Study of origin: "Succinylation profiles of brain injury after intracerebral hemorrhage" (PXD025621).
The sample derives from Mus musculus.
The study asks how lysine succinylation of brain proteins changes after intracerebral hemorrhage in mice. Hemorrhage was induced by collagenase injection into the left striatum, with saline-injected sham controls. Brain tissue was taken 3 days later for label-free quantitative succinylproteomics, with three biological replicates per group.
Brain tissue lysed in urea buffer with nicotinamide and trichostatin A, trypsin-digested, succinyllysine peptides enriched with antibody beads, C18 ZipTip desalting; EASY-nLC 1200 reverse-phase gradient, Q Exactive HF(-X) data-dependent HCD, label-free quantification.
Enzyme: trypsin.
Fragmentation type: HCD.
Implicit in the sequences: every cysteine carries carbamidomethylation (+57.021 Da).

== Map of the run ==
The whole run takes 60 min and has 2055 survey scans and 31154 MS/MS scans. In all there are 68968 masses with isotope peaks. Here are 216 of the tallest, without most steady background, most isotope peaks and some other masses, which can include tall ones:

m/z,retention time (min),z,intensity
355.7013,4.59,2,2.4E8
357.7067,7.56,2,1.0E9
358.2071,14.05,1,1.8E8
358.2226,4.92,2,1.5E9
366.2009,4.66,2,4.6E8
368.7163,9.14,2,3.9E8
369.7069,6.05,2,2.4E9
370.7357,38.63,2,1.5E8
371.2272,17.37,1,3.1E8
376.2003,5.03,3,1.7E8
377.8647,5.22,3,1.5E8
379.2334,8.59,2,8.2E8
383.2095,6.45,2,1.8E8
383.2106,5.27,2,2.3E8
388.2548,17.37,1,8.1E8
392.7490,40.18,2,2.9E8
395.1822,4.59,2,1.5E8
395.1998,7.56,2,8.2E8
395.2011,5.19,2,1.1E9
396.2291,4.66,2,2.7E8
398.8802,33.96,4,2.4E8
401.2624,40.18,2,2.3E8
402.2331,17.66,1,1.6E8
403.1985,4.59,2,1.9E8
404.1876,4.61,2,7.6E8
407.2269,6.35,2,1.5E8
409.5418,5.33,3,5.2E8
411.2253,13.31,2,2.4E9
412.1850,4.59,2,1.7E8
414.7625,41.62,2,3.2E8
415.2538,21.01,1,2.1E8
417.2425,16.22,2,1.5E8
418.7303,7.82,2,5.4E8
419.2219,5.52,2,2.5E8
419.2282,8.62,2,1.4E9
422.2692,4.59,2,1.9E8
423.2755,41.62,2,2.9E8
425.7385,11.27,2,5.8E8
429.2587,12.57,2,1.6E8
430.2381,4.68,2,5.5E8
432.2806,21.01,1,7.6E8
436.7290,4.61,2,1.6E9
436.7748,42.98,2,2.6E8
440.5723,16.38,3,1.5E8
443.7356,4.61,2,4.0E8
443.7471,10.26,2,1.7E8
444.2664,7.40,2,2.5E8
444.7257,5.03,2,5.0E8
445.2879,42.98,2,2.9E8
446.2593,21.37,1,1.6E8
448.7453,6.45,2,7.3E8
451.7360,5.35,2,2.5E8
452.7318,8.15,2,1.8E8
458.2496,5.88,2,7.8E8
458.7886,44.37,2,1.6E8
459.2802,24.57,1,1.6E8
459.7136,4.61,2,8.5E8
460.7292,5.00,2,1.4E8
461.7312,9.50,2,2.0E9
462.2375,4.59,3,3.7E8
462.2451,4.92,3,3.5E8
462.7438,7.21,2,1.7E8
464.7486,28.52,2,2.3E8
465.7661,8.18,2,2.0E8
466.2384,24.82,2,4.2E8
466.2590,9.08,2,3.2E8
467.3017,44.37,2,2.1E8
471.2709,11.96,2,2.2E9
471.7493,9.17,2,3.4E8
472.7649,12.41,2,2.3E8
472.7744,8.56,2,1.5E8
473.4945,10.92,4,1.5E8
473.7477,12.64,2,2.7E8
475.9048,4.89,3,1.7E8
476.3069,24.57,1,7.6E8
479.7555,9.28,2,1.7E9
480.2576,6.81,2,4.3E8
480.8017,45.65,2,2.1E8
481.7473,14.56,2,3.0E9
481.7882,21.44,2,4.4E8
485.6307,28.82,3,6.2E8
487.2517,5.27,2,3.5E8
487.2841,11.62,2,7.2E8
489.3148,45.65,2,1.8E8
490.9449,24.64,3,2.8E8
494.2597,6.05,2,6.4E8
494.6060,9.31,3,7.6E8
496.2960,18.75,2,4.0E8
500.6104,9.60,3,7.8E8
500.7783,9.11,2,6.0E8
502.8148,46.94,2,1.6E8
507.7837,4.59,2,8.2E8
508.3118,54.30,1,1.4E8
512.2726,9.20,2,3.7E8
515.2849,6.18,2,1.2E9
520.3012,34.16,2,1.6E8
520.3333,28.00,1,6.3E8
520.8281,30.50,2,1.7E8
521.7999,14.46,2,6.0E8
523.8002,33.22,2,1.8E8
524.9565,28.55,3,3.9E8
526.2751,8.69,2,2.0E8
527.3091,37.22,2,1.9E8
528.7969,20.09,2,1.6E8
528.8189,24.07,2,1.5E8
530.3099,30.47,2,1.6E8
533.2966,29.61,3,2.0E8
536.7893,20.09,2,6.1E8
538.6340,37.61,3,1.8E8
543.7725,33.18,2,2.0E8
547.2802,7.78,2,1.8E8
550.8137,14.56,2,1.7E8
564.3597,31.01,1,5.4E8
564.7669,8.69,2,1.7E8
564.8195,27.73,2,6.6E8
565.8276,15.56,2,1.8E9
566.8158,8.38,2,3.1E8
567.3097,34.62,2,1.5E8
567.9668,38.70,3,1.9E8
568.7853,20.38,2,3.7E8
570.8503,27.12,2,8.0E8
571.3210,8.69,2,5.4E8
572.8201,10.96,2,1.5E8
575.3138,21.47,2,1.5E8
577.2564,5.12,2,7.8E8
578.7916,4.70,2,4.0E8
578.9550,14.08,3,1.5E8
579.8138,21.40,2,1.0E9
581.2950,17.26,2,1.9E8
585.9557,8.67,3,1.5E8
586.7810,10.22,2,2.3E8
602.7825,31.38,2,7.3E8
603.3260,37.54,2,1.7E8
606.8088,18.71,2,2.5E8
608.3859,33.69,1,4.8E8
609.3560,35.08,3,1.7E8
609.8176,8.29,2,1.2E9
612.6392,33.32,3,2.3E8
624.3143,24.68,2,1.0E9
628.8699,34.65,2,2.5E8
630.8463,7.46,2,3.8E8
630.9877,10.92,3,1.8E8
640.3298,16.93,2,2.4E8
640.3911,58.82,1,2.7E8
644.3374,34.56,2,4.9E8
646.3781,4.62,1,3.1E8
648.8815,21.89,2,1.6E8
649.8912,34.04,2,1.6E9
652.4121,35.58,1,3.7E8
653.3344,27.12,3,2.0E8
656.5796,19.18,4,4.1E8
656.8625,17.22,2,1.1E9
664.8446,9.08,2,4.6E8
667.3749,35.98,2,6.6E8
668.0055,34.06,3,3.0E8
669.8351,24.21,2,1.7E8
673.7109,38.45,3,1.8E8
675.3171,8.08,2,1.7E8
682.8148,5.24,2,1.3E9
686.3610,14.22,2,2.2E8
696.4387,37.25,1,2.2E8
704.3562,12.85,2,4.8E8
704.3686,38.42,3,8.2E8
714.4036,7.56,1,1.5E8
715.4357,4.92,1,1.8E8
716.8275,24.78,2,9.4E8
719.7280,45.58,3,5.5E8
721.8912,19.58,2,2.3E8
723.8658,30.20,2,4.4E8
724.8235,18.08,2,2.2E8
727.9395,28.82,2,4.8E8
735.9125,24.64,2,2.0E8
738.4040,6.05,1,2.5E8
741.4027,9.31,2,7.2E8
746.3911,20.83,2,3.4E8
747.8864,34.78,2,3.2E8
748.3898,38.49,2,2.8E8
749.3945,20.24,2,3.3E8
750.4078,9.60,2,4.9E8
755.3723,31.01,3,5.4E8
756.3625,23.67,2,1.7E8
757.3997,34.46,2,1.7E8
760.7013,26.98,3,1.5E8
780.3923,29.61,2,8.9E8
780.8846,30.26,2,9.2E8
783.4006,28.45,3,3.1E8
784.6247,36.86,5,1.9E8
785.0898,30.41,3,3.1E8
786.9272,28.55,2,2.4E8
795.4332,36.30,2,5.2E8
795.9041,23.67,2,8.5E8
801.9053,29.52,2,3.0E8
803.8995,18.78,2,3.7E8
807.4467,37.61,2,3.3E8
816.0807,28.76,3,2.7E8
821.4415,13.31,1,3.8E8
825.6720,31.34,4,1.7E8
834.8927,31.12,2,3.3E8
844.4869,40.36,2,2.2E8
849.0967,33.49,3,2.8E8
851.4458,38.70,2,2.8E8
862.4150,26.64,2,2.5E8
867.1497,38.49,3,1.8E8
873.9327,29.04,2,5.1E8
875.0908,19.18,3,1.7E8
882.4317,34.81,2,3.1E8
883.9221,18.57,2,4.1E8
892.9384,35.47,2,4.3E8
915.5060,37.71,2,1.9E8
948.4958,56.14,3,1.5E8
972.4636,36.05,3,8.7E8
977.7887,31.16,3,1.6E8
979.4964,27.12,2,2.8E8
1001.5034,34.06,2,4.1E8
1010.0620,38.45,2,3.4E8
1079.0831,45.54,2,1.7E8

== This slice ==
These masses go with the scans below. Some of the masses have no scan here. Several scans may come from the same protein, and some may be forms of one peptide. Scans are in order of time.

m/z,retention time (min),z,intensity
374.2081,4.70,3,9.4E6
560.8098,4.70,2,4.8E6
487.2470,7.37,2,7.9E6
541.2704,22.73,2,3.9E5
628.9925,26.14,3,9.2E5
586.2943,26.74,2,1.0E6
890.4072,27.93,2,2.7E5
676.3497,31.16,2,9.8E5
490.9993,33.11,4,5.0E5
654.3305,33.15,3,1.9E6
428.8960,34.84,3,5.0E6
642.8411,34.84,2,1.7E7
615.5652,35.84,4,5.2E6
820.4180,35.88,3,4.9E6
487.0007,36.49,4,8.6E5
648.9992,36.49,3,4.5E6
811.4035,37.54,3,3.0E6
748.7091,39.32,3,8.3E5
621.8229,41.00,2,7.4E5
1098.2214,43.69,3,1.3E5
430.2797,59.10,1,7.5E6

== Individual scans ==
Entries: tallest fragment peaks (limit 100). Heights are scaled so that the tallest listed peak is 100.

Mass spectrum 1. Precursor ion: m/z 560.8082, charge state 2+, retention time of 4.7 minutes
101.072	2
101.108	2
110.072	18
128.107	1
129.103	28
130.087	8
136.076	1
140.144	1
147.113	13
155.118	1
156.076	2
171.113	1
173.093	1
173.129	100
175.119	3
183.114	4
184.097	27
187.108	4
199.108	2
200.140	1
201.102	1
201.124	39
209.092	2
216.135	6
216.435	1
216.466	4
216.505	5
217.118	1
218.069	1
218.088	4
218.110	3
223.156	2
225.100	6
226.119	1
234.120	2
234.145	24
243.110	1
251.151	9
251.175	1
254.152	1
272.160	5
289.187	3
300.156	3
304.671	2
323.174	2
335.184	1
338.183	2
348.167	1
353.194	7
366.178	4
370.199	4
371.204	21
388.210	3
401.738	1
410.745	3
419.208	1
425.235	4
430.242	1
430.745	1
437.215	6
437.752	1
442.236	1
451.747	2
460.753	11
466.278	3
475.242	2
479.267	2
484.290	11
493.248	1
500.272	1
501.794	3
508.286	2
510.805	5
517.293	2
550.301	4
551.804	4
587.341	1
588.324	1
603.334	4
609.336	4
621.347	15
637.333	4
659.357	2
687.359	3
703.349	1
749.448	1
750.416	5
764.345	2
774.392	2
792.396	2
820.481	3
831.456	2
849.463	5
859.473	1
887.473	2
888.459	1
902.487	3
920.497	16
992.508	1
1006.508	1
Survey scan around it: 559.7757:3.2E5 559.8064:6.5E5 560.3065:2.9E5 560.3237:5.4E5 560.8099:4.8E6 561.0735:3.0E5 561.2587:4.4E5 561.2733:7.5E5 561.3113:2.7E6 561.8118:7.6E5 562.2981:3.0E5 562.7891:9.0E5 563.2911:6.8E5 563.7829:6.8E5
Top hit: SLAK(+100.02)HLHSK, 90%
Source protein: D-beta-hydroxybutyrate dehydrogenase, mitochondrial (Bdh1, Q80XN0)
Marked peaks: 101.108 is imm K; 110.072 is imm H; 129.103 is y1-H2O; 130.087 is y1-NH3; 147.113 is y1; 173.129 is a2; 183.114 is b2-H2O; 201.124 is b2; 216.135 is y2-H2O; 217.118 is y2-NH3; 223.156 is internal HL-CO; 225.100 is internal HS; 234.145 is y2; 251.151 is internal HL; 254.152 is b3-H2O; 272.160 is b3; 300.156 is internal AK(+100.02); 338.183 is internal LHS; 353.194 is y3-H2O; 366.178 is internal K(+100.02)H; 371.204 is y3; 388.210 is internal HLH; 425.235 is y6²⁺; 437.215 is internal AK(+100.02)H; 451.747 is y7-H2O²⁺; 460.753 is y7²⁺; 466.278 is y4-H2O; 475.242 is internal HLHS; 484.290 is y4; 500.272 is b4; 508.286 is y8-H2O²⁺; 517.293 is y8²⁺; 550.301 is internal LAK(+100.02)H; 551.804 is prec-H2O²⁺; 603.334 is y5-H2O; 609.336 is a5; 621.347 is y5; 637.333 is b5; 750.416 is b6; 831.456 is y6-H2O; 849.463 is y6; 887.473 is b7; 902.487 is y7-H2O; 920.497 is y7

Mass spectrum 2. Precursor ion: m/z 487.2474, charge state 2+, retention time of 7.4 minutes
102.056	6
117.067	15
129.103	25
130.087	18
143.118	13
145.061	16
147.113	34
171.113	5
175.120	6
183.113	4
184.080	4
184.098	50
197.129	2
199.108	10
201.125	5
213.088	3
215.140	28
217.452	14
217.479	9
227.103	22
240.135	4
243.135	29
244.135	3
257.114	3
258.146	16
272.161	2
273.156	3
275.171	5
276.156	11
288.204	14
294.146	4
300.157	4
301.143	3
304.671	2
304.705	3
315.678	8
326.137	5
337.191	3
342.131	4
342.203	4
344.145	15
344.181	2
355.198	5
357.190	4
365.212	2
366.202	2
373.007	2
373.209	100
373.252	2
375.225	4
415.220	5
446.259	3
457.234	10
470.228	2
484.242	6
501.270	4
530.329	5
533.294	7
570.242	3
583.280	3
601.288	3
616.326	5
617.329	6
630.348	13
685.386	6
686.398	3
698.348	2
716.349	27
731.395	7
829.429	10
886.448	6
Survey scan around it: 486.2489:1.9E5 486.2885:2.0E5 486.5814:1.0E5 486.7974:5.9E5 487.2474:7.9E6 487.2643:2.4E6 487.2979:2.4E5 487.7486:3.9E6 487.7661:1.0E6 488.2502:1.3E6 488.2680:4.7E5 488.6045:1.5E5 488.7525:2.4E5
Top hit: SGLK(+100.02)DPEK, 99%
Source protein: D-beta-hydroxybutyrate dehydrogenase, mitochondrial (Bdh1, Q80XN0)
Marked peaks: 102.056 is imm E; 117.067 is a2; 129.103 is y1-H2O; 130.087 is y1-NH3; 143.118 is internal GL-CO; 145.061 is b2; 147.113 is y1; 171.113 is internal GL; 199.108 is internal PE-CO; 213.088 is internal DP; 227.103 is internal PE; 240.135 is b3-H2O; 258.146 is b3; 276.156 is y2; 301.143 is b5²⁺; 342.131 is internal DPE; 342.203 is internal LK(+100.02); 344.145 is internal K(+100.02)D; 355.198 is y3-H2O; 373.209 is y3; 415.220 is y6²⁺; 457.234 is internal LK(+100.02)D; 470.228 is y4-H2O; 570.242 is internal K(+100.02)DPE; 583.280 is b5-H2O; 601.288 is b5; 716.349 is y5; 829.429 is y6; 886.448 is y7

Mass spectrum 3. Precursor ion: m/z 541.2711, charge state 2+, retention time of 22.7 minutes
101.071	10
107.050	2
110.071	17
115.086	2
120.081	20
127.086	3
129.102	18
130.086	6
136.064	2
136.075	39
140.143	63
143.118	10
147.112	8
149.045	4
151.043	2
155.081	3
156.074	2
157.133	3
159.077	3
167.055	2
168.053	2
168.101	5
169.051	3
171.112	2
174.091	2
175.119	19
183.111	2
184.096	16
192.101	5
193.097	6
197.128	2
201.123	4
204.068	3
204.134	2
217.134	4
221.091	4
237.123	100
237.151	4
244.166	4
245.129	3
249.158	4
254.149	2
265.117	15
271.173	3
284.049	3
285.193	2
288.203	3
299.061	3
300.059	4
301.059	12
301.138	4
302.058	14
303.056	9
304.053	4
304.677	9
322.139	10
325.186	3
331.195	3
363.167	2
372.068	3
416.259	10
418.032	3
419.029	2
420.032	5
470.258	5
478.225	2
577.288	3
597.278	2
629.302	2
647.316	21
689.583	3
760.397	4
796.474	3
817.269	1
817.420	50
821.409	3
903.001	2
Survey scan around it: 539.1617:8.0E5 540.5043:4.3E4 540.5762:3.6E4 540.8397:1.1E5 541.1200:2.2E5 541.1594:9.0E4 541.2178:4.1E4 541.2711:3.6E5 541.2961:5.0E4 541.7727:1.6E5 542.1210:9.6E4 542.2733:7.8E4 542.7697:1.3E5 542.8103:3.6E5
Top hit: no peptide assigned

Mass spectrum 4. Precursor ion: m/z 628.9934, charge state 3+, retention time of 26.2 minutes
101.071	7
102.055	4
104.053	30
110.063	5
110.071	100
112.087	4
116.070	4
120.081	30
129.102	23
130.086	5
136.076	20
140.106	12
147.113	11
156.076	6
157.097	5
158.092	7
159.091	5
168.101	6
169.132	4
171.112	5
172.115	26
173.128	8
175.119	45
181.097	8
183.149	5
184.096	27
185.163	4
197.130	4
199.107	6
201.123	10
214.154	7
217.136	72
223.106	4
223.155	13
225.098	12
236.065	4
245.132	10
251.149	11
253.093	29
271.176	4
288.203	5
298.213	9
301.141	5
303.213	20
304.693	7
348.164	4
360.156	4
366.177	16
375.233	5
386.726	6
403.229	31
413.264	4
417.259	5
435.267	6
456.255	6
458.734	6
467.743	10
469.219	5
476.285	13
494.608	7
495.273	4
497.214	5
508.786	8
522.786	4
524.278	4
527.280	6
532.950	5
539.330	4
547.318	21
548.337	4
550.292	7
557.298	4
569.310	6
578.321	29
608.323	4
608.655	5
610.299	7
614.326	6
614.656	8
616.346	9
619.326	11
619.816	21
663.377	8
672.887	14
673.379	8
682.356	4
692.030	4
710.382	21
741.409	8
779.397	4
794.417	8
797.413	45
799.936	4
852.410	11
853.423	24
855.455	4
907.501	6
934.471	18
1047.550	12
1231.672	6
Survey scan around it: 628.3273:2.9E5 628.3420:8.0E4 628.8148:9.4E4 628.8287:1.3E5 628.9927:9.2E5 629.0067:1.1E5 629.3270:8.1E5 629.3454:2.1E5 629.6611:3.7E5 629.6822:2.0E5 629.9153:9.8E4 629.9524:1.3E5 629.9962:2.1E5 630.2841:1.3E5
Top hit: none found

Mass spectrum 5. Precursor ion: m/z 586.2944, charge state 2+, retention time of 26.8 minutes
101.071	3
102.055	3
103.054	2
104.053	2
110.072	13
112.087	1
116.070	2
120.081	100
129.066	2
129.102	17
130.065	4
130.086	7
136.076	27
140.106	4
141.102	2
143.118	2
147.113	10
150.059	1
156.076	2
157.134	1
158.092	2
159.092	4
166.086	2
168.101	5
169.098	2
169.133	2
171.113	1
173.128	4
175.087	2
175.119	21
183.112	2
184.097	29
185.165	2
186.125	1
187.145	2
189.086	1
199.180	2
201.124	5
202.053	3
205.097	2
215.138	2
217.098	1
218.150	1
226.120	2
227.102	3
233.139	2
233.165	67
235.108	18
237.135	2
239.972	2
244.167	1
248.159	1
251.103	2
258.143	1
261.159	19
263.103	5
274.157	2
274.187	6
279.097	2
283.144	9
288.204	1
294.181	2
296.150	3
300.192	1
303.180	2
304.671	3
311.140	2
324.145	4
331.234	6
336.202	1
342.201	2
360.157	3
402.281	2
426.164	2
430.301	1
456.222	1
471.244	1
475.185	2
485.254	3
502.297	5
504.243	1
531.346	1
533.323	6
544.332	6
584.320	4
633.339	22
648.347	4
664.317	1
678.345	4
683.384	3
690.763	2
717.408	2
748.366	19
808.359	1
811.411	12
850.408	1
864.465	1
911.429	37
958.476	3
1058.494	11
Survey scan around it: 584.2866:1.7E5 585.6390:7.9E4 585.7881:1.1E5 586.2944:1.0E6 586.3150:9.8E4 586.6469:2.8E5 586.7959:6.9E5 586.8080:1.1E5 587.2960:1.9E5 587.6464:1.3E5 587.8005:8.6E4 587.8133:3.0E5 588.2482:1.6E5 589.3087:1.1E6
Top hit: IFYDMK(+100.02)VR, 99%
Source protein: Destrin (Dstn, Q9R0P5)
Marked peaks: 104.053 is imm M; 112.087 is imm R-NH3; 120.081 is imm F; 136.076 is imm Y; 158.092 is y1-NH3; 175.119 is y1; 233.165 is a2; 251.103 is internal YD-CO; 261.159 is b2; 274.187 is y2; 279.097 is internal YD; 283.144 is internal FY-CO; 311.140 is internal FY; 360.157 is internal MK(+100.02); 426.164 is internal FYD; 456.222 is y6²⁺; 475.185 is internal DMK(+100.02); 502.297 is y3; 633.339 is y4; 748.366 is y5; 911.429 is y6; 1058.494 is y7

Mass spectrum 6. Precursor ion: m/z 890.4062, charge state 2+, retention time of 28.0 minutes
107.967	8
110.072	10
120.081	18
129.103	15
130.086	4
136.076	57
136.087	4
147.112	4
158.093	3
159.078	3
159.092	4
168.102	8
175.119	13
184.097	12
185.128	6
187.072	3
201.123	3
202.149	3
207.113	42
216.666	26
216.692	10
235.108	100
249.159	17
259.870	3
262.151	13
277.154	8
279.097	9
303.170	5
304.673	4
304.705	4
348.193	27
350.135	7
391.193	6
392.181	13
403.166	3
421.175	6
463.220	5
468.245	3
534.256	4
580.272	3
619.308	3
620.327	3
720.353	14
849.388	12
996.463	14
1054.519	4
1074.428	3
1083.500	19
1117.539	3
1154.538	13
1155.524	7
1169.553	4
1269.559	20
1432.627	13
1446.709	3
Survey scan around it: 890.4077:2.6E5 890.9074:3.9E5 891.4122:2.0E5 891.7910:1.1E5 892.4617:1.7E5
Top hit: YALYDASFETK(+100.02)ESR, 99%
Source protein: Destrin (Dstn, Q9R0P5)
Marked peaks: 120.081 is imm F; 136.076 is imm Y; 158.093 is y1-NH3; 159.078 is internal AS; 175.119 is y1; 185.128 is internal AL; 187.072 is internal DA; 207.113 is a2; 235.108 is b2; 249.159 is internal LY-CO; 262.151 is y2; 277.154 is internal LY; 279.097 is internal YD; 348.193 is b3; 350.135 is internal YDA; 391.193 is y3; 392.181 is internal LYD; 421.175 is internal DASF; 463.220 is internal ALYD; 619.308 is y4; 720.353 is y5; 849.388 is y6; 996.463 is y7; 1083.500 is y8; 1154.538 is y9; 1269.559 is y10; 1432.627 is y11

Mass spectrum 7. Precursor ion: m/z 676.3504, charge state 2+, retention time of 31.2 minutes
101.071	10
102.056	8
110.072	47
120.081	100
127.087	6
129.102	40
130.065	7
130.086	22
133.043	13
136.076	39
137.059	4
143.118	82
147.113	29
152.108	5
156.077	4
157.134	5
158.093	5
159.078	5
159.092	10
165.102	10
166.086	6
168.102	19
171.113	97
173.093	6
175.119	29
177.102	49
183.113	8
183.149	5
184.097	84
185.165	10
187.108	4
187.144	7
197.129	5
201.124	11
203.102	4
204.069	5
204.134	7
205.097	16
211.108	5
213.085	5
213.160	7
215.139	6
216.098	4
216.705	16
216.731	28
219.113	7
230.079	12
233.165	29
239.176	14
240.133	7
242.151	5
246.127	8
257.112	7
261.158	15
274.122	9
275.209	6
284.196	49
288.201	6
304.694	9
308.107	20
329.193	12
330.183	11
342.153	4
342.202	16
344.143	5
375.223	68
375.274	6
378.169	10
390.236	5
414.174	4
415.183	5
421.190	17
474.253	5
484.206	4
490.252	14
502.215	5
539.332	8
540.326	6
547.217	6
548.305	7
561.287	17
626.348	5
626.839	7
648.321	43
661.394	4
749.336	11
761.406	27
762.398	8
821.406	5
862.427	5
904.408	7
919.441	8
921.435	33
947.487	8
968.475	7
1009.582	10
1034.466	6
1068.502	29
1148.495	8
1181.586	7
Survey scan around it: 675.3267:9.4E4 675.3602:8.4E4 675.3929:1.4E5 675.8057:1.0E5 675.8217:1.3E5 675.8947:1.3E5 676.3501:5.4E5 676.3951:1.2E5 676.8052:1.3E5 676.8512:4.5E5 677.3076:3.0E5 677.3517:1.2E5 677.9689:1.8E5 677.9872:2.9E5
Top hit: AVIFCLSADK(+100.02)K, 99%
Source protein: Destrin (Dstn, Q9R0P5)
Marked peaks: 120.081 is imm F; 129.102 is y1-H2O; 130.086 is y1-NH3; 133.043 is imm C(cam); 143.118 is a2; 147.113 is y1; 171.113 is b2; 284.196 is b3; 375.223 is y2; 415.183 is internal ADK(+100.02); 421.190 is internal IFC; 490.252 is y3; 502.215 is internal SADK(+100.02); 561.287 is y4; 648.321 is y5; 761.406 is y6; 904.408 is y7-NH3; 921.435 is y7; 1068.502 is y8; 1181.586 is y9

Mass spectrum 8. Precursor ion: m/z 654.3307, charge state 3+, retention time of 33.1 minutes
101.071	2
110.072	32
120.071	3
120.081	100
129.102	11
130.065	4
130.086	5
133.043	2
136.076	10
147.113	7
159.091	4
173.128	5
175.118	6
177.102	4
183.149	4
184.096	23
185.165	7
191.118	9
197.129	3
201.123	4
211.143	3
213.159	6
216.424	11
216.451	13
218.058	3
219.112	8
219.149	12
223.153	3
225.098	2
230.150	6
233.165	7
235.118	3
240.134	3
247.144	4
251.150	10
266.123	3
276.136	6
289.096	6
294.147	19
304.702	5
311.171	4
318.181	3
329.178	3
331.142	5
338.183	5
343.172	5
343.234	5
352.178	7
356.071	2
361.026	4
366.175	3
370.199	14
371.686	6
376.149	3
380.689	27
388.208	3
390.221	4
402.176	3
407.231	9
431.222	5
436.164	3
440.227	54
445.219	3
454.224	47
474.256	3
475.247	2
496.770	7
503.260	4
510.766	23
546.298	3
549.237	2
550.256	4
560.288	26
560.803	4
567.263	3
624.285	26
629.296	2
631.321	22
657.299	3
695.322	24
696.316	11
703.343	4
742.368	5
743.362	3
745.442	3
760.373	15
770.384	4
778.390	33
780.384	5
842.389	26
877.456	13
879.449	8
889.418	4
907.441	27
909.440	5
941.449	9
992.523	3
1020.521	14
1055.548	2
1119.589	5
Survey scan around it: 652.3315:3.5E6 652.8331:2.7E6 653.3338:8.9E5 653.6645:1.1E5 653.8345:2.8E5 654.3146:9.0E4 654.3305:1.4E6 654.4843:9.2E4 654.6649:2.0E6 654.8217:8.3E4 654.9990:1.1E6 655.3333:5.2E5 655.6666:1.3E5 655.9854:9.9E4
Top hit: HLHSK(+100.02)GFLVFAGCLM(+15.99)K, 99%
Source protein: D-beta-hydroxybutyrate dehydrogenase, mitochondrial (Bdh1, Q80XN0)
Marked peaks: 110.072 is imm H; 120.081 is imm F; 129.102 is y1-H2O; 130.086 is y1-NH3; 133.043 is imm C(cam); 147.113 is y1; 185.165 is internal LV-CO; 191.118 is internal FA-CO; 213.159 is internal LV; 218.058 is internal GC; 219.112 is internal FA; 219.149 is internal VF-CO; 223.153 is a2; 225.098 is internal HS; 230.150 is y2-CH4SO; 247.144 is internal VF; 251.150 is b2; 276.136 is y2-H2O; 289.096 is internal AGC; 294.147 is y2; 318.181 is internal GFL; 331.142 is internal GCL; 338.183 is internal LHS; 343.172 is b5-H2O²⁺; 343.234 is y3-CH4SO; 352.178 is b5²⁺; 370.199 is b3-H2O; 371.686 is b6-H2O²⁺; 380.689 is b6²⁺; 388.208 is b3; 407.231 is y3; 436.164 is internal FAGC; 445.219 is b7-H2O²⁺; 454.224 is b7²⁺; 510.766 is b8²⁺; 560.288 is y5-CH4SO; 567.263 is y4; 624.285 is y5; 631.321 is y6-CH4SO; 695.322 is y6; 703.343 is b5; 742.368 is b6-H2O; 760.373 is b6; 778.390 is y13-H2O²⁺; 842.389 is y7; 877.456 is y8-CH4SO; 879.449 is a7; 907.441 is b7; 941.449 is y8; 1020.521 is b8; 1119.589 is b9

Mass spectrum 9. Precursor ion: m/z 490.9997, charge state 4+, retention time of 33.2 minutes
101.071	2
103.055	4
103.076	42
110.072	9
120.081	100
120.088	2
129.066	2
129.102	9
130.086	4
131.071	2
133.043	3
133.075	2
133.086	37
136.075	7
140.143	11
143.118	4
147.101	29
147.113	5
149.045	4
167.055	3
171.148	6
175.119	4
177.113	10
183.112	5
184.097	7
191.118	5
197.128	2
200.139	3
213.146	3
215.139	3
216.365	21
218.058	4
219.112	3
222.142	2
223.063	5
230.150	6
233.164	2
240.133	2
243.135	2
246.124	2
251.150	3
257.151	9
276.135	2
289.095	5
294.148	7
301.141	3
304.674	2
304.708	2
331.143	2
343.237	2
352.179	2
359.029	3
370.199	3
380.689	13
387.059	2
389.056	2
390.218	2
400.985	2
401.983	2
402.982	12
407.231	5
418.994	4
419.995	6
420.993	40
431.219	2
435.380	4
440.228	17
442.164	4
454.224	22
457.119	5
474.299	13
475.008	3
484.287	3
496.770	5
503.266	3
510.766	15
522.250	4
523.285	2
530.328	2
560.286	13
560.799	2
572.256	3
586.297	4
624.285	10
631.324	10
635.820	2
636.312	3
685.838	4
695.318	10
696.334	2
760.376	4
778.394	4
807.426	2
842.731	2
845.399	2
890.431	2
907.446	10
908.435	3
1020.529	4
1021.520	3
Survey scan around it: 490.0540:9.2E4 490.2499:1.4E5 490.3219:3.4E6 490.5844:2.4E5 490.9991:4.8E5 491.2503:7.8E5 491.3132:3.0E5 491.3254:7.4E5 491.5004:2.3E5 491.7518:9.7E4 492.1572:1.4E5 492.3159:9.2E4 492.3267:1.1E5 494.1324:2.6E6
The same neutral mass as scan 8, at another charge and at about the same time. The peaks in common include scan 8's b7²⁺, b8, b8²⁺, y1, y2, y3, y5 and y6.
Top hit: HLHSK(+100.02)GFLVFAGCLM(+15.99)K, 99%
Source protein: D-beta-hydroxybutyrate dehydrogenase, mitochondrial (Bdh1, Q80XN0)
Marked peaks: 110.072 is imm H; 120.081 is imm F; 129.102 is y1-H2O; 130.086 is y1-NH3; 133.043 is imm C(cam); 147.113 is y1; 230.150 is y2-CH4SO; 251.150 is b2; 276.135 is y2-H2O; 289.095 is internal AGC; 294.148 is y2; 331.143 is internal GCL; 343.237 is y3-CH4SO; 352.179 is b5²⁺; 370.199 is b3-H2O; 380.689 is b6²⁺; 407.231 is y3; 454.224 is b7²⁺; 503.266 is y4-CH4SO; 510.766 is b8²⁺; 560.286 is y5-CH4SO; 624.285 is y5; 631.324 is y6-CH4SO; 695.318 is y6; 760.376 is b6; 778.394 is y13-H2O²⁺; 907.446 is b7; 1020.529 is b8

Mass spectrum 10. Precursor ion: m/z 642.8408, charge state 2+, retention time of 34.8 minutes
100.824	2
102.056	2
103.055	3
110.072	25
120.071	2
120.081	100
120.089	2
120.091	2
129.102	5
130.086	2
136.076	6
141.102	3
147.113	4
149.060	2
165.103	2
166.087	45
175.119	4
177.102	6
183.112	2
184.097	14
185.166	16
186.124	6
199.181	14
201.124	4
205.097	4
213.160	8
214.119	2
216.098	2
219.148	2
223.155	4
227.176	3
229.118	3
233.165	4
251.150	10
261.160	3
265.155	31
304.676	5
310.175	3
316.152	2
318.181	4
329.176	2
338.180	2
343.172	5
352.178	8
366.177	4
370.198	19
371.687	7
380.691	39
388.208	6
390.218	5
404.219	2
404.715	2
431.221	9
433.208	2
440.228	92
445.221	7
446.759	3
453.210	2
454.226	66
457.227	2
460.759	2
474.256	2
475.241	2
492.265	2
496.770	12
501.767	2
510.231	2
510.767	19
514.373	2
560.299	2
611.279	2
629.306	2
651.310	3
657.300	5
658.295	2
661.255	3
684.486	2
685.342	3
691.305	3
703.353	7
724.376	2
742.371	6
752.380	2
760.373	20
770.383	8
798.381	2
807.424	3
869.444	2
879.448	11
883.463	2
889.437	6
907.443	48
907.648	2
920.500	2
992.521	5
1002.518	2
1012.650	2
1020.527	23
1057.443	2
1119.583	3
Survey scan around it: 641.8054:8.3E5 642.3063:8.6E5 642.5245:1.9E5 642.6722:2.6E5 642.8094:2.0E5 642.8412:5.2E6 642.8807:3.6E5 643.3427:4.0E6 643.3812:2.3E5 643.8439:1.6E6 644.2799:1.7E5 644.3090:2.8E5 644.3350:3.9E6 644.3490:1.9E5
Compared with scan 9, the neutral mass is about 676.30 Da lighter. Shared peaks include scan 9's b2, b5²⁺, b6, b6²⁺, b7, b7²⁺, b8 and b8²⁺.
Top hit: HLHSK(+100.02)GFLVF, 90%
Source protein: D-beta-hydroxybutyrate dehydrogenase, mitochondrial (Bdh1, Q80XN0)
Marked peaks: 110.072 is imm H; 120.081 is imm F; 166.087 is y1; 177.102 is internal GF-CO; 185.166 is internal LV-CO; 205.097 is internal GF; 213.160 is internal LV; 223.155 is a2; 233.165 is internal FL-CO; 251.150 is b2; 261.160 is internal FL; 265.155 is y2; 316.152 is internal SK(+100.02); 318.181 is internal GFL; 338.180 is internal LHS; 343.172 is b5-H2O²⁺; 352.178 is b5²⁺; 370.198 is b3-H2O; 371.687 is b6-H2O²⁺; 380.691 is b6²⁺; 388.208 is b3; 433.208 is internal K(+100.02)GF; 445.221 is b7-H2O²⁺; 453.210 is internal HSK(+100.02); 454.226 is b7²⁺; 457.227 is b4-H2O; 475.241 is b4; 501.767 is b8-H2O²⁺; 510.231 is internal HSK(+100.02)G; 510.767 is b8²⁺; 560.299 is b9²⁺; 685.342 is b5-H2O; 703.353 is b5; 760.373 is b6; 879.448 is a7; 889.437 is b7-H2O; 907.443 is b7; 1002.518 is b8-H2O; 1020.527 is b8

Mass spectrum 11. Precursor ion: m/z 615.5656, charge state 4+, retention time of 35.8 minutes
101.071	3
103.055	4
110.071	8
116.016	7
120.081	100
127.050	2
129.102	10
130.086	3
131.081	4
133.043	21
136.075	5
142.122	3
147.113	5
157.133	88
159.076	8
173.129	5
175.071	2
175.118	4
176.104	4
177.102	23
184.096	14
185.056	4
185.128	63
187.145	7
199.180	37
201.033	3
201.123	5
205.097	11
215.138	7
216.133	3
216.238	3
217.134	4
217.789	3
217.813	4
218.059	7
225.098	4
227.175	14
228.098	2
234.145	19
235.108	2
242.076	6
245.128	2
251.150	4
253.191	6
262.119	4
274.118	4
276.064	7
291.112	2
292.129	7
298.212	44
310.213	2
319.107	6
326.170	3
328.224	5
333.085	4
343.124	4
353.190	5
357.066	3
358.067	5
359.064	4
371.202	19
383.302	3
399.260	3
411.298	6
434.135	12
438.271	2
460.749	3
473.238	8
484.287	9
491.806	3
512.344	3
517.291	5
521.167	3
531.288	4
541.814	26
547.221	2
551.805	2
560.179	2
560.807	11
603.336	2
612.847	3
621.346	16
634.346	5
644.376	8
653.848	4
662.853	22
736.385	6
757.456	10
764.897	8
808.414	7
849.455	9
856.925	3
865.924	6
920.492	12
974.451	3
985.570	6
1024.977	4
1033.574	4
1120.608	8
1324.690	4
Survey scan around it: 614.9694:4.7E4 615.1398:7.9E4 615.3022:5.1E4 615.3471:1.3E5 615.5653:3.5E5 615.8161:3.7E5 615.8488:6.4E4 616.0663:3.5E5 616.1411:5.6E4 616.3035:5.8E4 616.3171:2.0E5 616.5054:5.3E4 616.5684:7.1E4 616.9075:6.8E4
Relative to scan 1, the neutral mass is about 1338.63 Da heavier. Recurring here: scan 1's y2, y3, y4, y5, y6, y7, y7²⁺ and y8²⁺.
Top hit: AILITGCDSGFGFSLAK(+100.02)HLHSK, 99%
Source protein: D-beta-hydroxybutyrate dehydrogenase, mitochondrial (Bdh1, Q80XN0)
Marked peaks: 110.071 is imm H; 120.081 is imm F; 129.102 is y1-H2O; 130.086 is y1-NH3; 131.081 is internal TG-CO; 133.043 is imm C(cam); 147.113 is y1; 157.133 is a2; 159.076 is internal TG; 173.129 is internal SL-CO; 177.102 is y3-H2O²⁺; 185.128 is b2; 187.145 is internal IT-CO; 199.180 is internal IL-CO; 201.123 is internal SL; 205.097 is internal GF; 215.138 is internal IT; 216.133 is y2-H2O; 218.059 is internal GC; 225.098 is internal HS; 227.175 is internal IL; 234.145 is y2; 235.108 is internal FS; 251.150 is internal HL; 262.119 is internal GFG; 274.118 is internal SGF-H2O; 276.064 is internal CD; 292.129 is internal SGF; 298.212 is b3; 310.213 is internal LIT-H2O; 319.107 is internal TGC; 328.224 is internal LIT; 333.085 is internal GCD; 353.190 is y3-H2O; 371.202 is y3; 383.302 is a4; 411.298 is b4; 434.135 is internal TGCD; 460.749 is y7²⁺; 484.287 is y4; 512.344 is b5; 517.291 is y8²⁺; 551.805 is y9-H2O²⁺; 560.807 is y9²⁺; 603.336 is y5-H2O; 621.346 is y5; 634.346 is y10²⁺; 653.848 is y11-H2O²⁺; 662.853 is y11²⁺; 736.385 is y12²⁺; 764.897 is y13²⁺; 808.414 is y14²⁺; 849.455 is y6; 856.925 is y15-H2O²⁺; 865.924 is y15²⁺; 920.492 is y7; 974.451 is y17²⁺; 1024.977 is y18²⁺; 1033.574 is y8; 1120.608 is y9; 1324.690 is y11

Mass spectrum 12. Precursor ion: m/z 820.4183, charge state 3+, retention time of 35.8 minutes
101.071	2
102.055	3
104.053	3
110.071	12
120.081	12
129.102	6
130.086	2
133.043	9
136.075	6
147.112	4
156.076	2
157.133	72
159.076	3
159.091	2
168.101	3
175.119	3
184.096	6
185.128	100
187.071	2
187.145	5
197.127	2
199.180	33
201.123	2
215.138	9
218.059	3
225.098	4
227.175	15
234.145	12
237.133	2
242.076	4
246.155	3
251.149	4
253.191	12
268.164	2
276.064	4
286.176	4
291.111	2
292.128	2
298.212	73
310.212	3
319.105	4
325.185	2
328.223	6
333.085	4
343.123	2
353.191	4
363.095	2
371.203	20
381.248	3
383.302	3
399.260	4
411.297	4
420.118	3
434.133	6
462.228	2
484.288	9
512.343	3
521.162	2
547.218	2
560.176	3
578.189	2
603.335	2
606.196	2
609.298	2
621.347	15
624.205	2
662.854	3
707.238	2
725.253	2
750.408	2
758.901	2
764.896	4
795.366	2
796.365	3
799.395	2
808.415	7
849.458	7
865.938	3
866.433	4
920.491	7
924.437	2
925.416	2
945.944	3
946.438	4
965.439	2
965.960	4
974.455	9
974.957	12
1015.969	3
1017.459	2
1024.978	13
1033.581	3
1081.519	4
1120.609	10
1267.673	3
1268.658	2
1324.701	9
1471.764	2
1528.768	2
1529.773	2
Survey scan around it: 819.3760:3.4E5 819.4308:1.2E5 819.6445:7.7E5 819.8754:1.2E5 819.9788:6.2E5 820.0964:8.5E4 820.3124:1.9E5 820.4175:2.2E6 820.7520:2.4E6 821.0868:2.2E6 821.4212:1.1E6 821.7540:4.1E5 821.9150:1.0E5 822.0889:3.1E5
Same neutral mass as scan 11, at another charge and at about the same time. Recurring here: scan 11's y8, y9, y11, y11²⁺, y13²⁺, y14²⁺, y17²⁺ and y18²⁺.
Top hit: AILITGCDSGFGFSLAK(+100.02)HLHSK, 99%
Source protein: D-beta-hydroxybutyrate dehydrogenase, mitochondrial (Bdh1, Q80XN0)
Marked peaks: 110.071 is imm H; 120.081 is imm F; 129.102 is y1-H2O; 130.086 is y1-NH3; 133.043 is imm C(cam); 147.112 is y1; 157.133 is a2; 159.076 is internal TG; 185.128 is b2; 187.145 is internal IT-CO; 197.127 is internal IT-H2O; 199.180 is internal IL-CO; 201.123 is internal SL; 215.138 is internal IT; 218.059 is internal GC; 225.098 is internal HS; 227.175 is internal IL; 234.145 is y2; 251.149 is internal HL; 276.064 is internal CD; 292.128 is internal SGF; 298.212 is b3; 310.212 is internal LIT-H2O; 319.105 is internal TGC; 328.223 is internal LIT; 333.085 is internal GCD; 353.191 is y3-H2O; 363.095 is internal CDS; 371.203 is y3; 383.302 is a4; 411.297 is b4; 420.118 is internal GCDS; 434.133 is internal TGCD; 484.288 is y4; 512.343 is b5; 603.335 is y5-H2O; 621.347 is y5; 662.854 is y11²⁺; 764.896 is y13²⁺; 808.415 is y14²⁺; 849.458 is y6; 920.491 is y7; 945.944 is y16²⁺; 946.438 is y16²⁺ M+1; 965.439 is y17-H2O²⁺; 974.455 is y17²⁺; 974.957 is y17²⁺ M+1; 1015.969 is y18-H2O²⁺; 1024.978 is y18²⁺; 1033.581 is y8; 1081.519 is y19²⁺; 1120.609 is y9; 1267.673 is y10; 1324.701 is y11; 1471.764 is y12

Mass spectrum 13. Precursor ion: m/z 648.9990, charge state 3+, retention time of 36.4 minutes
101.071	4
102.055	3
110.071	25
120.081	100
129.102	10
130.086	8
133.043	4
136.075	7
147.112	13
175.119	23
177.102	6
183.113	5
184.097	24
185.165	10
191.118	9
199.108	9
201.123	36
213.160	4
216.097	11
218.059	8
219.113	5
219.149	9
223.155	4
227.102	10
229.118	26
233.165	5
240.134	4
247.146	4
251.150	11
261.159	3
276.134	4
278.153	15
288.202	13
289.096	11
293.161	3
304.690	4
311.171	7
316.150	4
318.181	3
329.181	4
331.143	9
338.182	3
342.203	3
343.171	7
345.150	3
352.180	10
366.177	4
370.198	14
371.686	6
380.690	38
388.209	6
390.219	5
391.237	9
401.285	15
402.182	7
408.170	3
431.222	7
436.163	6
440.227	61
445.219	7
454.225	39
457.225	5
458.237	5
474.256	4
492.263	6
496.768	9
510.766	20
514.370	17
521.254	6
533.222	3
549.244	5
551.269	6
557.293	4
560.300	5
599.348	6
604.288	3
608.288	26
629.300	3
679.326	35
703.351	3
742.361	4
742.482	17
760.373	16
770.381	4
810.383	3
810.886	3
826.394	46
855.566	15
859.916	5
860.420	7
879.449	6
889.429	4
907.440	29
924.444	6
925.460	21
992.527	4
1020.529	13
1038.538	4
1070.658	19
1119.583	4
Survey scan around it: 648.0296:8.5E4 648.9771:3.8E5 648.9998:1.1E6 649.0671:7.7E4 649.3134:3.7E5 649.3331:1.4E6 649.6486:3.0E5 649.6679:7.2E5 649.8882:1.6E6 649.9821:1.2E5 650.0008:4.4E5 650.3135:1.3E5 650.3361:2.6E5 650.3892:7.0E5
Relative to scan 9, the neutral mass is about 15.99 Da lighter. Shared peaks include scan 9's b5²⁺, b6, b6²⁺, b7, b7²⁺, b8, b8²⁺ and y1. Moved by the same mass: that scan's y2 to 278.153, y3 to 391.237, y5 to 608.288, y6 to 679.326.
Top hit: HLHSK(+100.02)GFLVFAGCLMK, 99%
Source protein: D-beta-hydroxybutyrate dehydrogenase, mitochondrial (Bdh1, Q80XN0)
Marked peaks: 110.071 is imm H; 120.081 is imm F; 129.102 is y1-H2O; 130.086 is y1-NH3; 133.043 is imm C(cam); 147.112 is y1; 185.165 is internal LV-CO; 191.118 is internal FA-CO; 213.160 is internal LV; 218.059 is internal GC; 219.113 is internal FA; 219.149 is internal VF-CO; 223.155 is a2; 229.118 is b4-H2O²⁺; 233.165 is internal FL-CO; 247.146 is internal VF; 251.150 is b2; 261.159 is internal FL; 276.134 is y4²⁺; 278.153 is y2; 289.096 is internal AGC; 316.150 is internal SK(+100.02); 318.181 is internal GFL; 331.143 is internal GCL; 338.182 is internal LHS; 343.171 is b5-H2O²⁺; 352.180 is b5²⁺; 370.198 is b3-H2O; 371.686 is b6-H2O²⁺; 380.690 is b6²⁺; 388.209 is b3; 391.237 is y3; 402.182 is internal AGCL; 436.163 is internal FAGC; 445.219 is b7-H2O²⁺; 454.225 is b7²⁺; 457.225 is b4-H2O; 510.766 is b8²⁺; 551.269 is y4; 560.300 is b9²⁺; 608.288 is y5; 679.326 is y6; 703.351 is b5; 742.361 is b6-H2O; 760.373 is b6; 770.381 is y13-H2O²⁺; 826.394 is y7; 879.449 is a7; 889.429 is b7-H2O; 907.440 is b7; 925.460 is y8; 992.527 is a8; 1020.529 is b8; 1038.538 is y9; 1119.583 is b9

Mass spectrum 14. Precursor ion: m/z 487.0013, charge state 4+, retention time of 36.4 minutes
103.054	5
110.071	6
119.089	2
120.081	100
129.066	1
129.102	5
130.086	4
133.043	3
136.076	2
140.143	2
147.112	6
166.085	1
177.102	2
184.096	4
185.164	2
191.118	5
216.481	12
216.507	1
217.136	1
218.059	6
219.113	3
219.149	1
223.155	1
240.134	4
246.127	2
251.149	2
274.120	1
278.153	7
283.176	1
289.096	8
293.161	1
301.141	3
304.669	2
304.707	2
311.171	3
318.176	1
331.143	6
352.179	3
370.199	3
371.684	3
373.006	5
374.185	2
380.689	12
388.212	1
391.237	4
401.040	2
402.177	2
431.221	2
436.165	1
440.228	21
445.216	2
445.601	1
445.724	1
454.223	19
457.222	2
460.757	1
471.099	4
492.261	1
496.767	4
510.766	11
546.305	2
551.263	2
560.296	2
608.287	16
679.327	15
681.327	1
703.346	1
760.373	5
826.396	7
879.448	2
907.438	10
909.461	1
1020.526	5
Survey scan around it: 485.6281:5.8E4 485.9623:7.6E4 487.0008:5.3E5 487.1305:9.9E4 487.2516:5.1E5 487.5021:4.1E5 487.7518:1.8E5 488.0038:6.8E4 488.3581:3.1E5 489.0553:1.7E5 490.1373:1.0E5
Same neutral mass as scan 13, at another charge and at about the same time. The peaks in common include that scan's b9²⁺, y1, y2, y3, y4, y5, y6 and y7.
Top hit: HLHSK(+100.02)GFLVFAGCLMK, 99%
Source protein: D-beta-hydroxybutyrate dehydrogenase, mitochondrial (Bdh1, Q80XN0)
Marked peaks: 110.071 is imm H; 120.081 is imm F; 129.066 is internal AG; 129.102 is y1-H2O; 130.086 is y1-NH3; 133.043 is imm C(cam); 147.112 is y1; 191.118 is internal FA-CO; 218.059 is internal GC; 219.113 is internal FA; 223.155 is a2; 246.127 is internal CL-CO; 251.149 is b2; 274.120 is internal CL; 278.153 is y2; 289.096 is internal AGC; 331.143 is internal GCL; 352.179 is b5²⁺; 370.199 is b3-H2O; 371.684 is b6-H2O²⁺; 380.689 is b6²⁺; 388.212 is b3; 391.237 is y3; 402.177 is internal AGCL; 436.165 is internal FAGC; 445.216 is b7-H2O²⁺; 454.223 is b7²⁺; 510.766 is b8²⁺; 551.263 is y4; 560.296 is b9²⁺; 608.287 is y5; 679.327 is y6; 703.346 is b5; 760.373 is b6; 826.396 is y7; 879.448 is a7; 907.438 is b7; 1020.526 is b8

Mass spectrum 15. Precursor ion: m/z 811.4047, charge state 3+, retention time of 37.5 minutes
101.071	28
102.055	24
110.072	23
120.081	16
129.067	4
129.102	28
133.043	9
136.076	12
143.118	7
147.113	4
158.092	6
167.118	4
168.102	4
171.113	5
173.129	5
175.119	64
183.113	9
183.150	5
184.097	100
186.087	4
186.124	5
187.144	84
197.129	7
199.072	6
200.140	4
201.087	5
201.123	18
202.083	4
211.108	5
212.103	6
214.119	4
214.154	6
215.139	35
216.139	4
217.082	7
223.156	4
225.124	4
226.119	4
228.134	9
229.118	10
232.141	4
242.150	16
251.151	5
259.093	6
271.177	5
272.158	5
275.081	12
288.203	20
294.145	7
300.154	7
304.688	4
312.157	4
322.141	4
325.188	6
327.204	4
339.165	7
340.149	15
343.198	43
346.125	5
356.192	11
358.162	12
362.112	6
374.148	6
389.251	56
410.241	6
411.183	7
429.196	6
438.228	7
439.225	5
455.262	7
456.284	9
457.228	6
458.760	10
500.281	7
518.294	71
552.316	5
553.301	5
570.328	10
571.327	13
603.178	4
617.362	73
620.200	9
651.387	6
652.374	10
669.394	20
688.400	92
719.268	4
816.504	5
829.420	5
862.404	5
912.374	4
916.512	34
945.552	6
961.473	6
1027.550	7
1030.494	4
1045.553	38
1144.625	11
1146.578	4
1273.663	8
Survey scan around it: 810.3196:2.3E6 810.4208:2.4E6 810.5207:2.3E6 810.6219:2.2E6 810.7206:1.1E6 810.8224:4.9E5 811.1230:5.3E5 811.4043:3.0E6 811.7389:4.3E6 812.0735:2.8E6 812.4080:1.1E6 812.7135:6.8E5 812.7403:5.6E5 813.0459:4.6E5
Top hit: TIQLNVCNSEEVEK(+100.02)AVETIR, 99%
Source protein: D-beta-hydroxybutyrate dehydrogenase, mitochondrial (Bdh1, Q80XN0)
Marked peaks: 101.071 is imm Q; 102.055 is imm E; 133.043 is imm C(cam); 143.118 is internal AV-CO; 158.092 is y1-NH3; 171.113 is internal AV; 175.119 is y1; 186.124 is y3-H2O²⁺; 187.144 is a2; 197.129 is b2-H2O; 199.072 is internal SE-H2O; 200.140 is internal LN-CO; 201.123 is internal EV-CO; 202.083 is internal NS; 211.108 is internal EV-H2O; 214.119 is internal NV; 214.154 is internal IQ-CO; 215.139 is b2; 217.082 is internal SE; 228.134 is internal LN; 229.118 is internal EV; 242.150 is internal IQ; 259.093 is internal EE; 271.177 is y2-NH3; 272.158 is internal K(+100.02)A-CO; 275.081 is internal CN; 288.203 is y2; 300.154 is internal K(+100.02)A; 325.188 is b3-H2O; 327.204 is internal LNV; 340.149 is internal EK(+100.02)-H2O; 343.198 is b3; 346.125 is internal SEE; 356.192 is internal QLN; 358.162 is internal EK(+100.02); 362.112 is internal CNS; 374.148 is internal NVC; 389.251 is y3; 429.196 is internal EK(+100.02)A; 455.262 is internal QLNV; 456.284 is b4; 457.228 is internal VEK(+100.02); 458.760 is y7²⁺; 500.281 is y4-H2O; 518.294 is y4; 552.316 is b5-H2O; 553.301 is b5-NH3; 570.328 is b5; 617.362 is y5; 651.387 is b6-H2O; 669.394 is b6; 688.400 is y6; 829.420 is b7; 916.512 is y7; 1027.550 is y8-H2O; 1030.494 is b9; 1045.553 is y8; 1144.625 is y9; 1273.663 is y10

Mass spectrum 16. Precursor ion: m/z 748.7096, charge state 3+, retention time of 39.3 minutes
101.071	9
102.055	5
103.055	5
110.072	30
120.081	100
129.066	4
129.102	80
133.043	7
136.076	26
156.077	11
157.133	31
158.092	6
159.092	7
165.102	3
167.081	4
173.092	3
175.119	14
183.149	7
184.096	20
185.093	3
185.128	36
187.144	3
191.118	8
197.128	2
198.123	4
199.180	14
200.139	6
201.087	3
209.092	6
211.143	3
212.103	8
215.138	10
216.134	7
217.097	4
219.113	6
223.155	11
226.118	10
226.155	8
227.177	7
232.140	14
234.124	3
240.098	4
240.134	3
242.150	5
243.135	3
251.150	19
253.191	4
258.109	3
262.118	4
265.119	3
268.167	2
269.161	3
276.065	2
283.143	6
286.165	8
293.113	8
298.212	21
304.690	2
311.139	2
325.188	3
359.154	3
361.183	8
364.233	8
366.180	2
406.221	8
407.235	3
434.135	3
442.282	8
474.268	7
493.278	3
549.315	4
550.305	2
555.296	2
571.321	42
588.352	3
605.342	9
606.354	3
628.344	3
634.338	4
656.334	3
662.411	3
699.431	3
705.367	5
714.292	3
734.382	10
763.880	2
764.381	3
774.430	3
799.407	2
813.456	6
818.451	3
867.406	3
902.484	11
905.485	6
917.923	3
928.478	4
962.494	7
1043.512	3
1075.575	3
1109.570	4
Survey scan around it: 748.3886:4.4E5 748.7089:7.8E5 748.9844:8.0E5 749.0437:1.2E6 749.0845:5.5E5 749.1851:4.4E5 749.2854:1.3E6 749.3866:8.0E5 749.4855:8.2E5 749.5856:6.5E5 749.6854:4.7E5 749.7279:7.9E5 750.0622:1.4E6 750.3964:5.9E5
Relative to scan 12, the neutral mass is about 215.13 Da lighter. Recurring here: that scan's b2 and b3. Moved by the same mass: scan 12's y3 to 156.077 (y1 here), y4 to 269.161 (y2 here), y5 to 406.221 (y3 here), y7 to 705.367 (y5 here), y8 to 818.451 (y6 here).
Top hit: AILITGCDSGFGFSLAK(+100.02)HLH, 75%
Source protein: D-beta-hydroxybutyrate dehydrogenase, mitochondrial (Bdh1, Q80XN0), if the peptide is right
Marked peaks: 110.072 is imm H; 120.081 is imm F; 133.043 is imm C(cam); 156.077 is y1; 157.133 is a2; 185.128 is b2; 251.150 is y2-H2O; 262.118 is internal GFG; 269.161 is y2; 298.212 is b3; 406.221 is y3; 434.135 is internal TGCD; 555.296 is y9²⁺; 705.367 is y5; 818.451 is y6; 905.485 is y7; 1109.570 is y9

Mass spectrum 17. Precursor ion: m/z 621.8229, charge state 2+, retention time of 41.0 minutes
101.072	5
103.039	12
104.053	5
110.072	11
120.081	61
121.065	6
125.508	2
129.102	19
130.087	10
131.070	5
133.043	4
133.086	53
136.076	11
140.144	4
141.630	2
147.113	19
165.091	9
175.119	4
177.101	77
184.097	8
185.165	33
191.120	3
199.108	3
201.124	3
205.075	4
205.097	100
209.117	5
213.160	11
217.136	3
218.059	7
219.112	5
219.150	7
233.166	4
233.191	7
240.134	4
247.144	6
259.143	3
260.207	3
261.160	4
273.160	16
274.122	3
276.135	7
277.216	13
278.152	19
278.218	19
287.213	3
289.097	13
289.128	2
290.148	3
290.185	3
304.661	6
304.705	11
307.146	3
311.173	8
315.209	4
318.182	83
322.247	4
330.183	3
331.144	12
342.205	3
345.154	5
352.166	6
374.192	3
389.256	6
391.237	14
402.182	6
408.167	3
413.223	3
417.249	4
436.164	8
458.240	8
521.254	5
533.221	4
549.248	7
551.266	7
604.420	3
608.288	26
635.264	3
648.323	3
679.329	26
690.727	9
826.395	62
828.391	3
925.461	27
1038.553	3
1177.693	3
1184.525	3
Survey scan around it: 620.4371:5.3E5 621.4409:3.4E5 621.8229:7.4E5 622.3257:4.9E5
Compared with scan 13, the neutral mass is about 702.34 Da lighter. Recurring here: scan 13's y2, y3, y4, y5, y6, y7, y8 and y9. Shifted by that mass: scan 13's b7 to 205.097 (b2 here), b8 to 318.182 (b3 here), b9 to 417.249 (b4 here).
Top hit: GFLVFAGCLMK, 99%
Source protein: D-beta-hydroxybutyrate dehydrogenase, mitochondrial (Bdh1, Q80XN0)
Marked peaks: 104.053 is imm M; 120.081 is imm F; 129.102 is y1-H2O; 130.087 is y1-NH3; 133.043 is imm C(cam); 147.113 is y1; 177.101 is a2; 185.165 is internal LV-CO; 191.120 is internal FA-CO; 205.097 is b2; 213.160 is internal LV; 218.059 is internal GC; 219.112 is internal FA; 219.150 is internal VF-CO; 233.166 is internal FL-CO; 247.144 is internal VF; 261.160 is internal FL; 274.122 is internal CL; 276.135 is internal FAG; 278.152 is y2; 289.097 is internal AGC; 290.185 is a3; 318.182 is b3; 331.144 is internal GCL; 389.256 is a4; 391.237 is y3; 402.182 is internal AGCL; 417.249 is b4; 436.164 is internal FAGC; 551.266 is y4; 608.288 is y5; 679.329 is y6; 826.395 is y7; 925.461 is y8; 1038.553 is y9

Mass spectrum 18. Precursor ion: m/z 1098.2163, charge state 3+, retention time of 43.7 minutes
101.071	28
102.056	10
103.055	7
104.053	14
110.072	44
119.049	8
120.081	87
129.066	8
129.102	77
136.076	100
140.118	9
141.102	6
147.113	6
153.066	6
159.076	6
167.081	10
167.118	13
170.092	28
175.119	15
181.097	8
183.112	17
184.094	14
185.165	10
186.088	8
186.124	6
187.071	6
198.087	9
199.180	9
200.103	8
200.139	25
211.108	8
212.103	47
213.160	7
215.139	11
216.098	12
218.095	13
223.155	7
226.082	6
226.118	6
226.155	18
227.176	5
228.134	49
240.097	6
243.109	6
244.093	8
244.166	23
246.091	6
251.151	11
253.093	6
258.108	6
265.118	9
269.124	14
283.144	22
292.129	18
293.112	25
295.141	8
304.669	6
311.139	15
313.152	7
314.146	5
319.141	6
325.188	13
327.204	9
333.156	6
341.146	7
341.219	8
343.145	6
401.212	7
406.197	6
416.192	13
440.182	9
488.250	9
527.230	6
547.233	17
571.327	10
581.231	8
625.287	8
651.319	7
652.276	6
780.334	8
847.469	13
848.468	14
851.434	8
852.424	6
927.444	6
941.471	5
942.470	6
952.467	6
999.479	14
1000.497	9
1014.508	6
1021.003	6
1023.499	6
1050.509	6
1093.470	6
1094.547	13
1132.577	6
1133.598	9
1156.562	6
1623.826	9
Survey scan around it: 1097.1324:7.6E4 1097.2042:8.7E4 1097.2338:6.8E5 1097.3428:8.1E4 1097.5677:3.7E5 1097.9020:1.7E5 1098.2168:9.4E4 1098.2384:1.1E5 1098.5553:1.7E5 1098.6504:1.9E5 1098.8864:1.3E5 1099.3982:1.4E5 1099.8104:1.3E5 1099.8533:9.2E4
Top hit: YEMHPLGVK(+100.02)VSVVEPGN(+0.98)FIAATSLYSPER via the M+1 peak, 35%; else YEMHPLGVK(+100.02)VSVVEPGNFIAATSLYSPER via the M+2 peak, 5%
The extra dalton could be deamidation or an isotope peak.
Source protein: D-beta-hydroxybutyrate dehydrogenase, mitochondrial (Bdh1, Q80XN0), if the peptide is right
Marked peaks, taking the likeliest candidate: 102.056 is imm E; 104.053 is imm M; 110.072 is imm H; 120.081 is imm F; 136.076 is imm Y; 175.119 is y1; 265.118 is a2; 293.112 is b2; 401.212 is y3; 488.250 is y4; 651.319 is y5; 851.434 is y7; 927.444 is b8; 952.467 is y8; 1023.499 is y9; 1094.547 is y10; 1623.826 is y15

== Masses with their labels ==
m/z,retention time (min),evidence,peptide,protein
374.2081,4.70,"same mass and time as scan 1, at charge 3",SLAK(+100.02)HLHSK,Bdh1
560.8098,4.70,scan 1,SLAK(+100.02)HLHSK,Bdh1
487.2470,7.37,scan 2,SGLK(+100.02)DPEK,Bdh1
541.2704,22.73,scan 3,not assigned,-
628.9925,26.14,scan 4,not assigned,-
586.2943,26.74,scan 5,IFYDMK(+100.02)VR,Dstn
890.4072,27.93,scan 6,YALYDASFETK(+100.02)ESR,Dstn
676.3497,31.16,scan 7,AVIFCLSADK(+100.02)K,Dstn
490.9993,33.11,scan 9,HLHSK(+100.02)GFLVFAGCLM(+15.99)K,Bdh1
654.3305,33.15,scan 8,HLHSK(+100.02)GFLVFAGCLM(+15.99)K,Bdh1
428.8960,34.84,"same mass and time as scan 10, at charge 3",HLHSK(+100.02)GFLVF,Bdh1
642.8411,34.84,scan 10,HLHSK(+100.02)GFLVF,Bdh1
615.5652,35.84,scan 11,AILITGCDSGFGFSLAK(+100.02)HLHSK,Bdh1
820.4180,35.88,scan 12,AILITGCDSGFGFSLAK(+100.02)HLHSK,Bdh1
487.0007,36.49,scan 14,HLHSK(+100.02)GFLVFAGCLMK,Bdh1
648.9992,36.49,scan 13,HLHSK(+100.02)GFLVFAGCLMK,Bdh1
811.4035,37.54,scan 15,TIQLNVCNSEEVEK(+100.02)AVETIR,Bdh1
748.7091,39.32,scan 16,AILITGCDSGFGFSLAK(+100.02)HLH (uncertain),"Bdh1, if the peptide is right"
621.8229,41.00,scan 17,GFLVFAGCLMK,Bdh1
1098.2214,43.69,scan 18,YEMHPLGVK(+100.02)VSVVEPGN(+0.98)FIAATSLYSPER via the M+1 peak (only a guess),"Bdh1, if the peptide is right"
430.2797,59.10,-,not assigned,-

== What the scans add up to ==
- Scans 1, 2, 8, 9, 10, 11, 12, 13, 14, 15 and 17: 7 peptides of D-beta-hydroxybutyrate dehydrogenase, mitochondrial (Bdh1, Q80XN0). These scans cover residues 57-89 and 109-136 of its 343 residues. Scans 16 and 18 may belong here too.
- Scans 5, 6 and 7: 3 peptides of Destrin (Dstn, Q9R0P5). These scans cover residues 14-21, 35-45 and 82-95 of its 165 residues.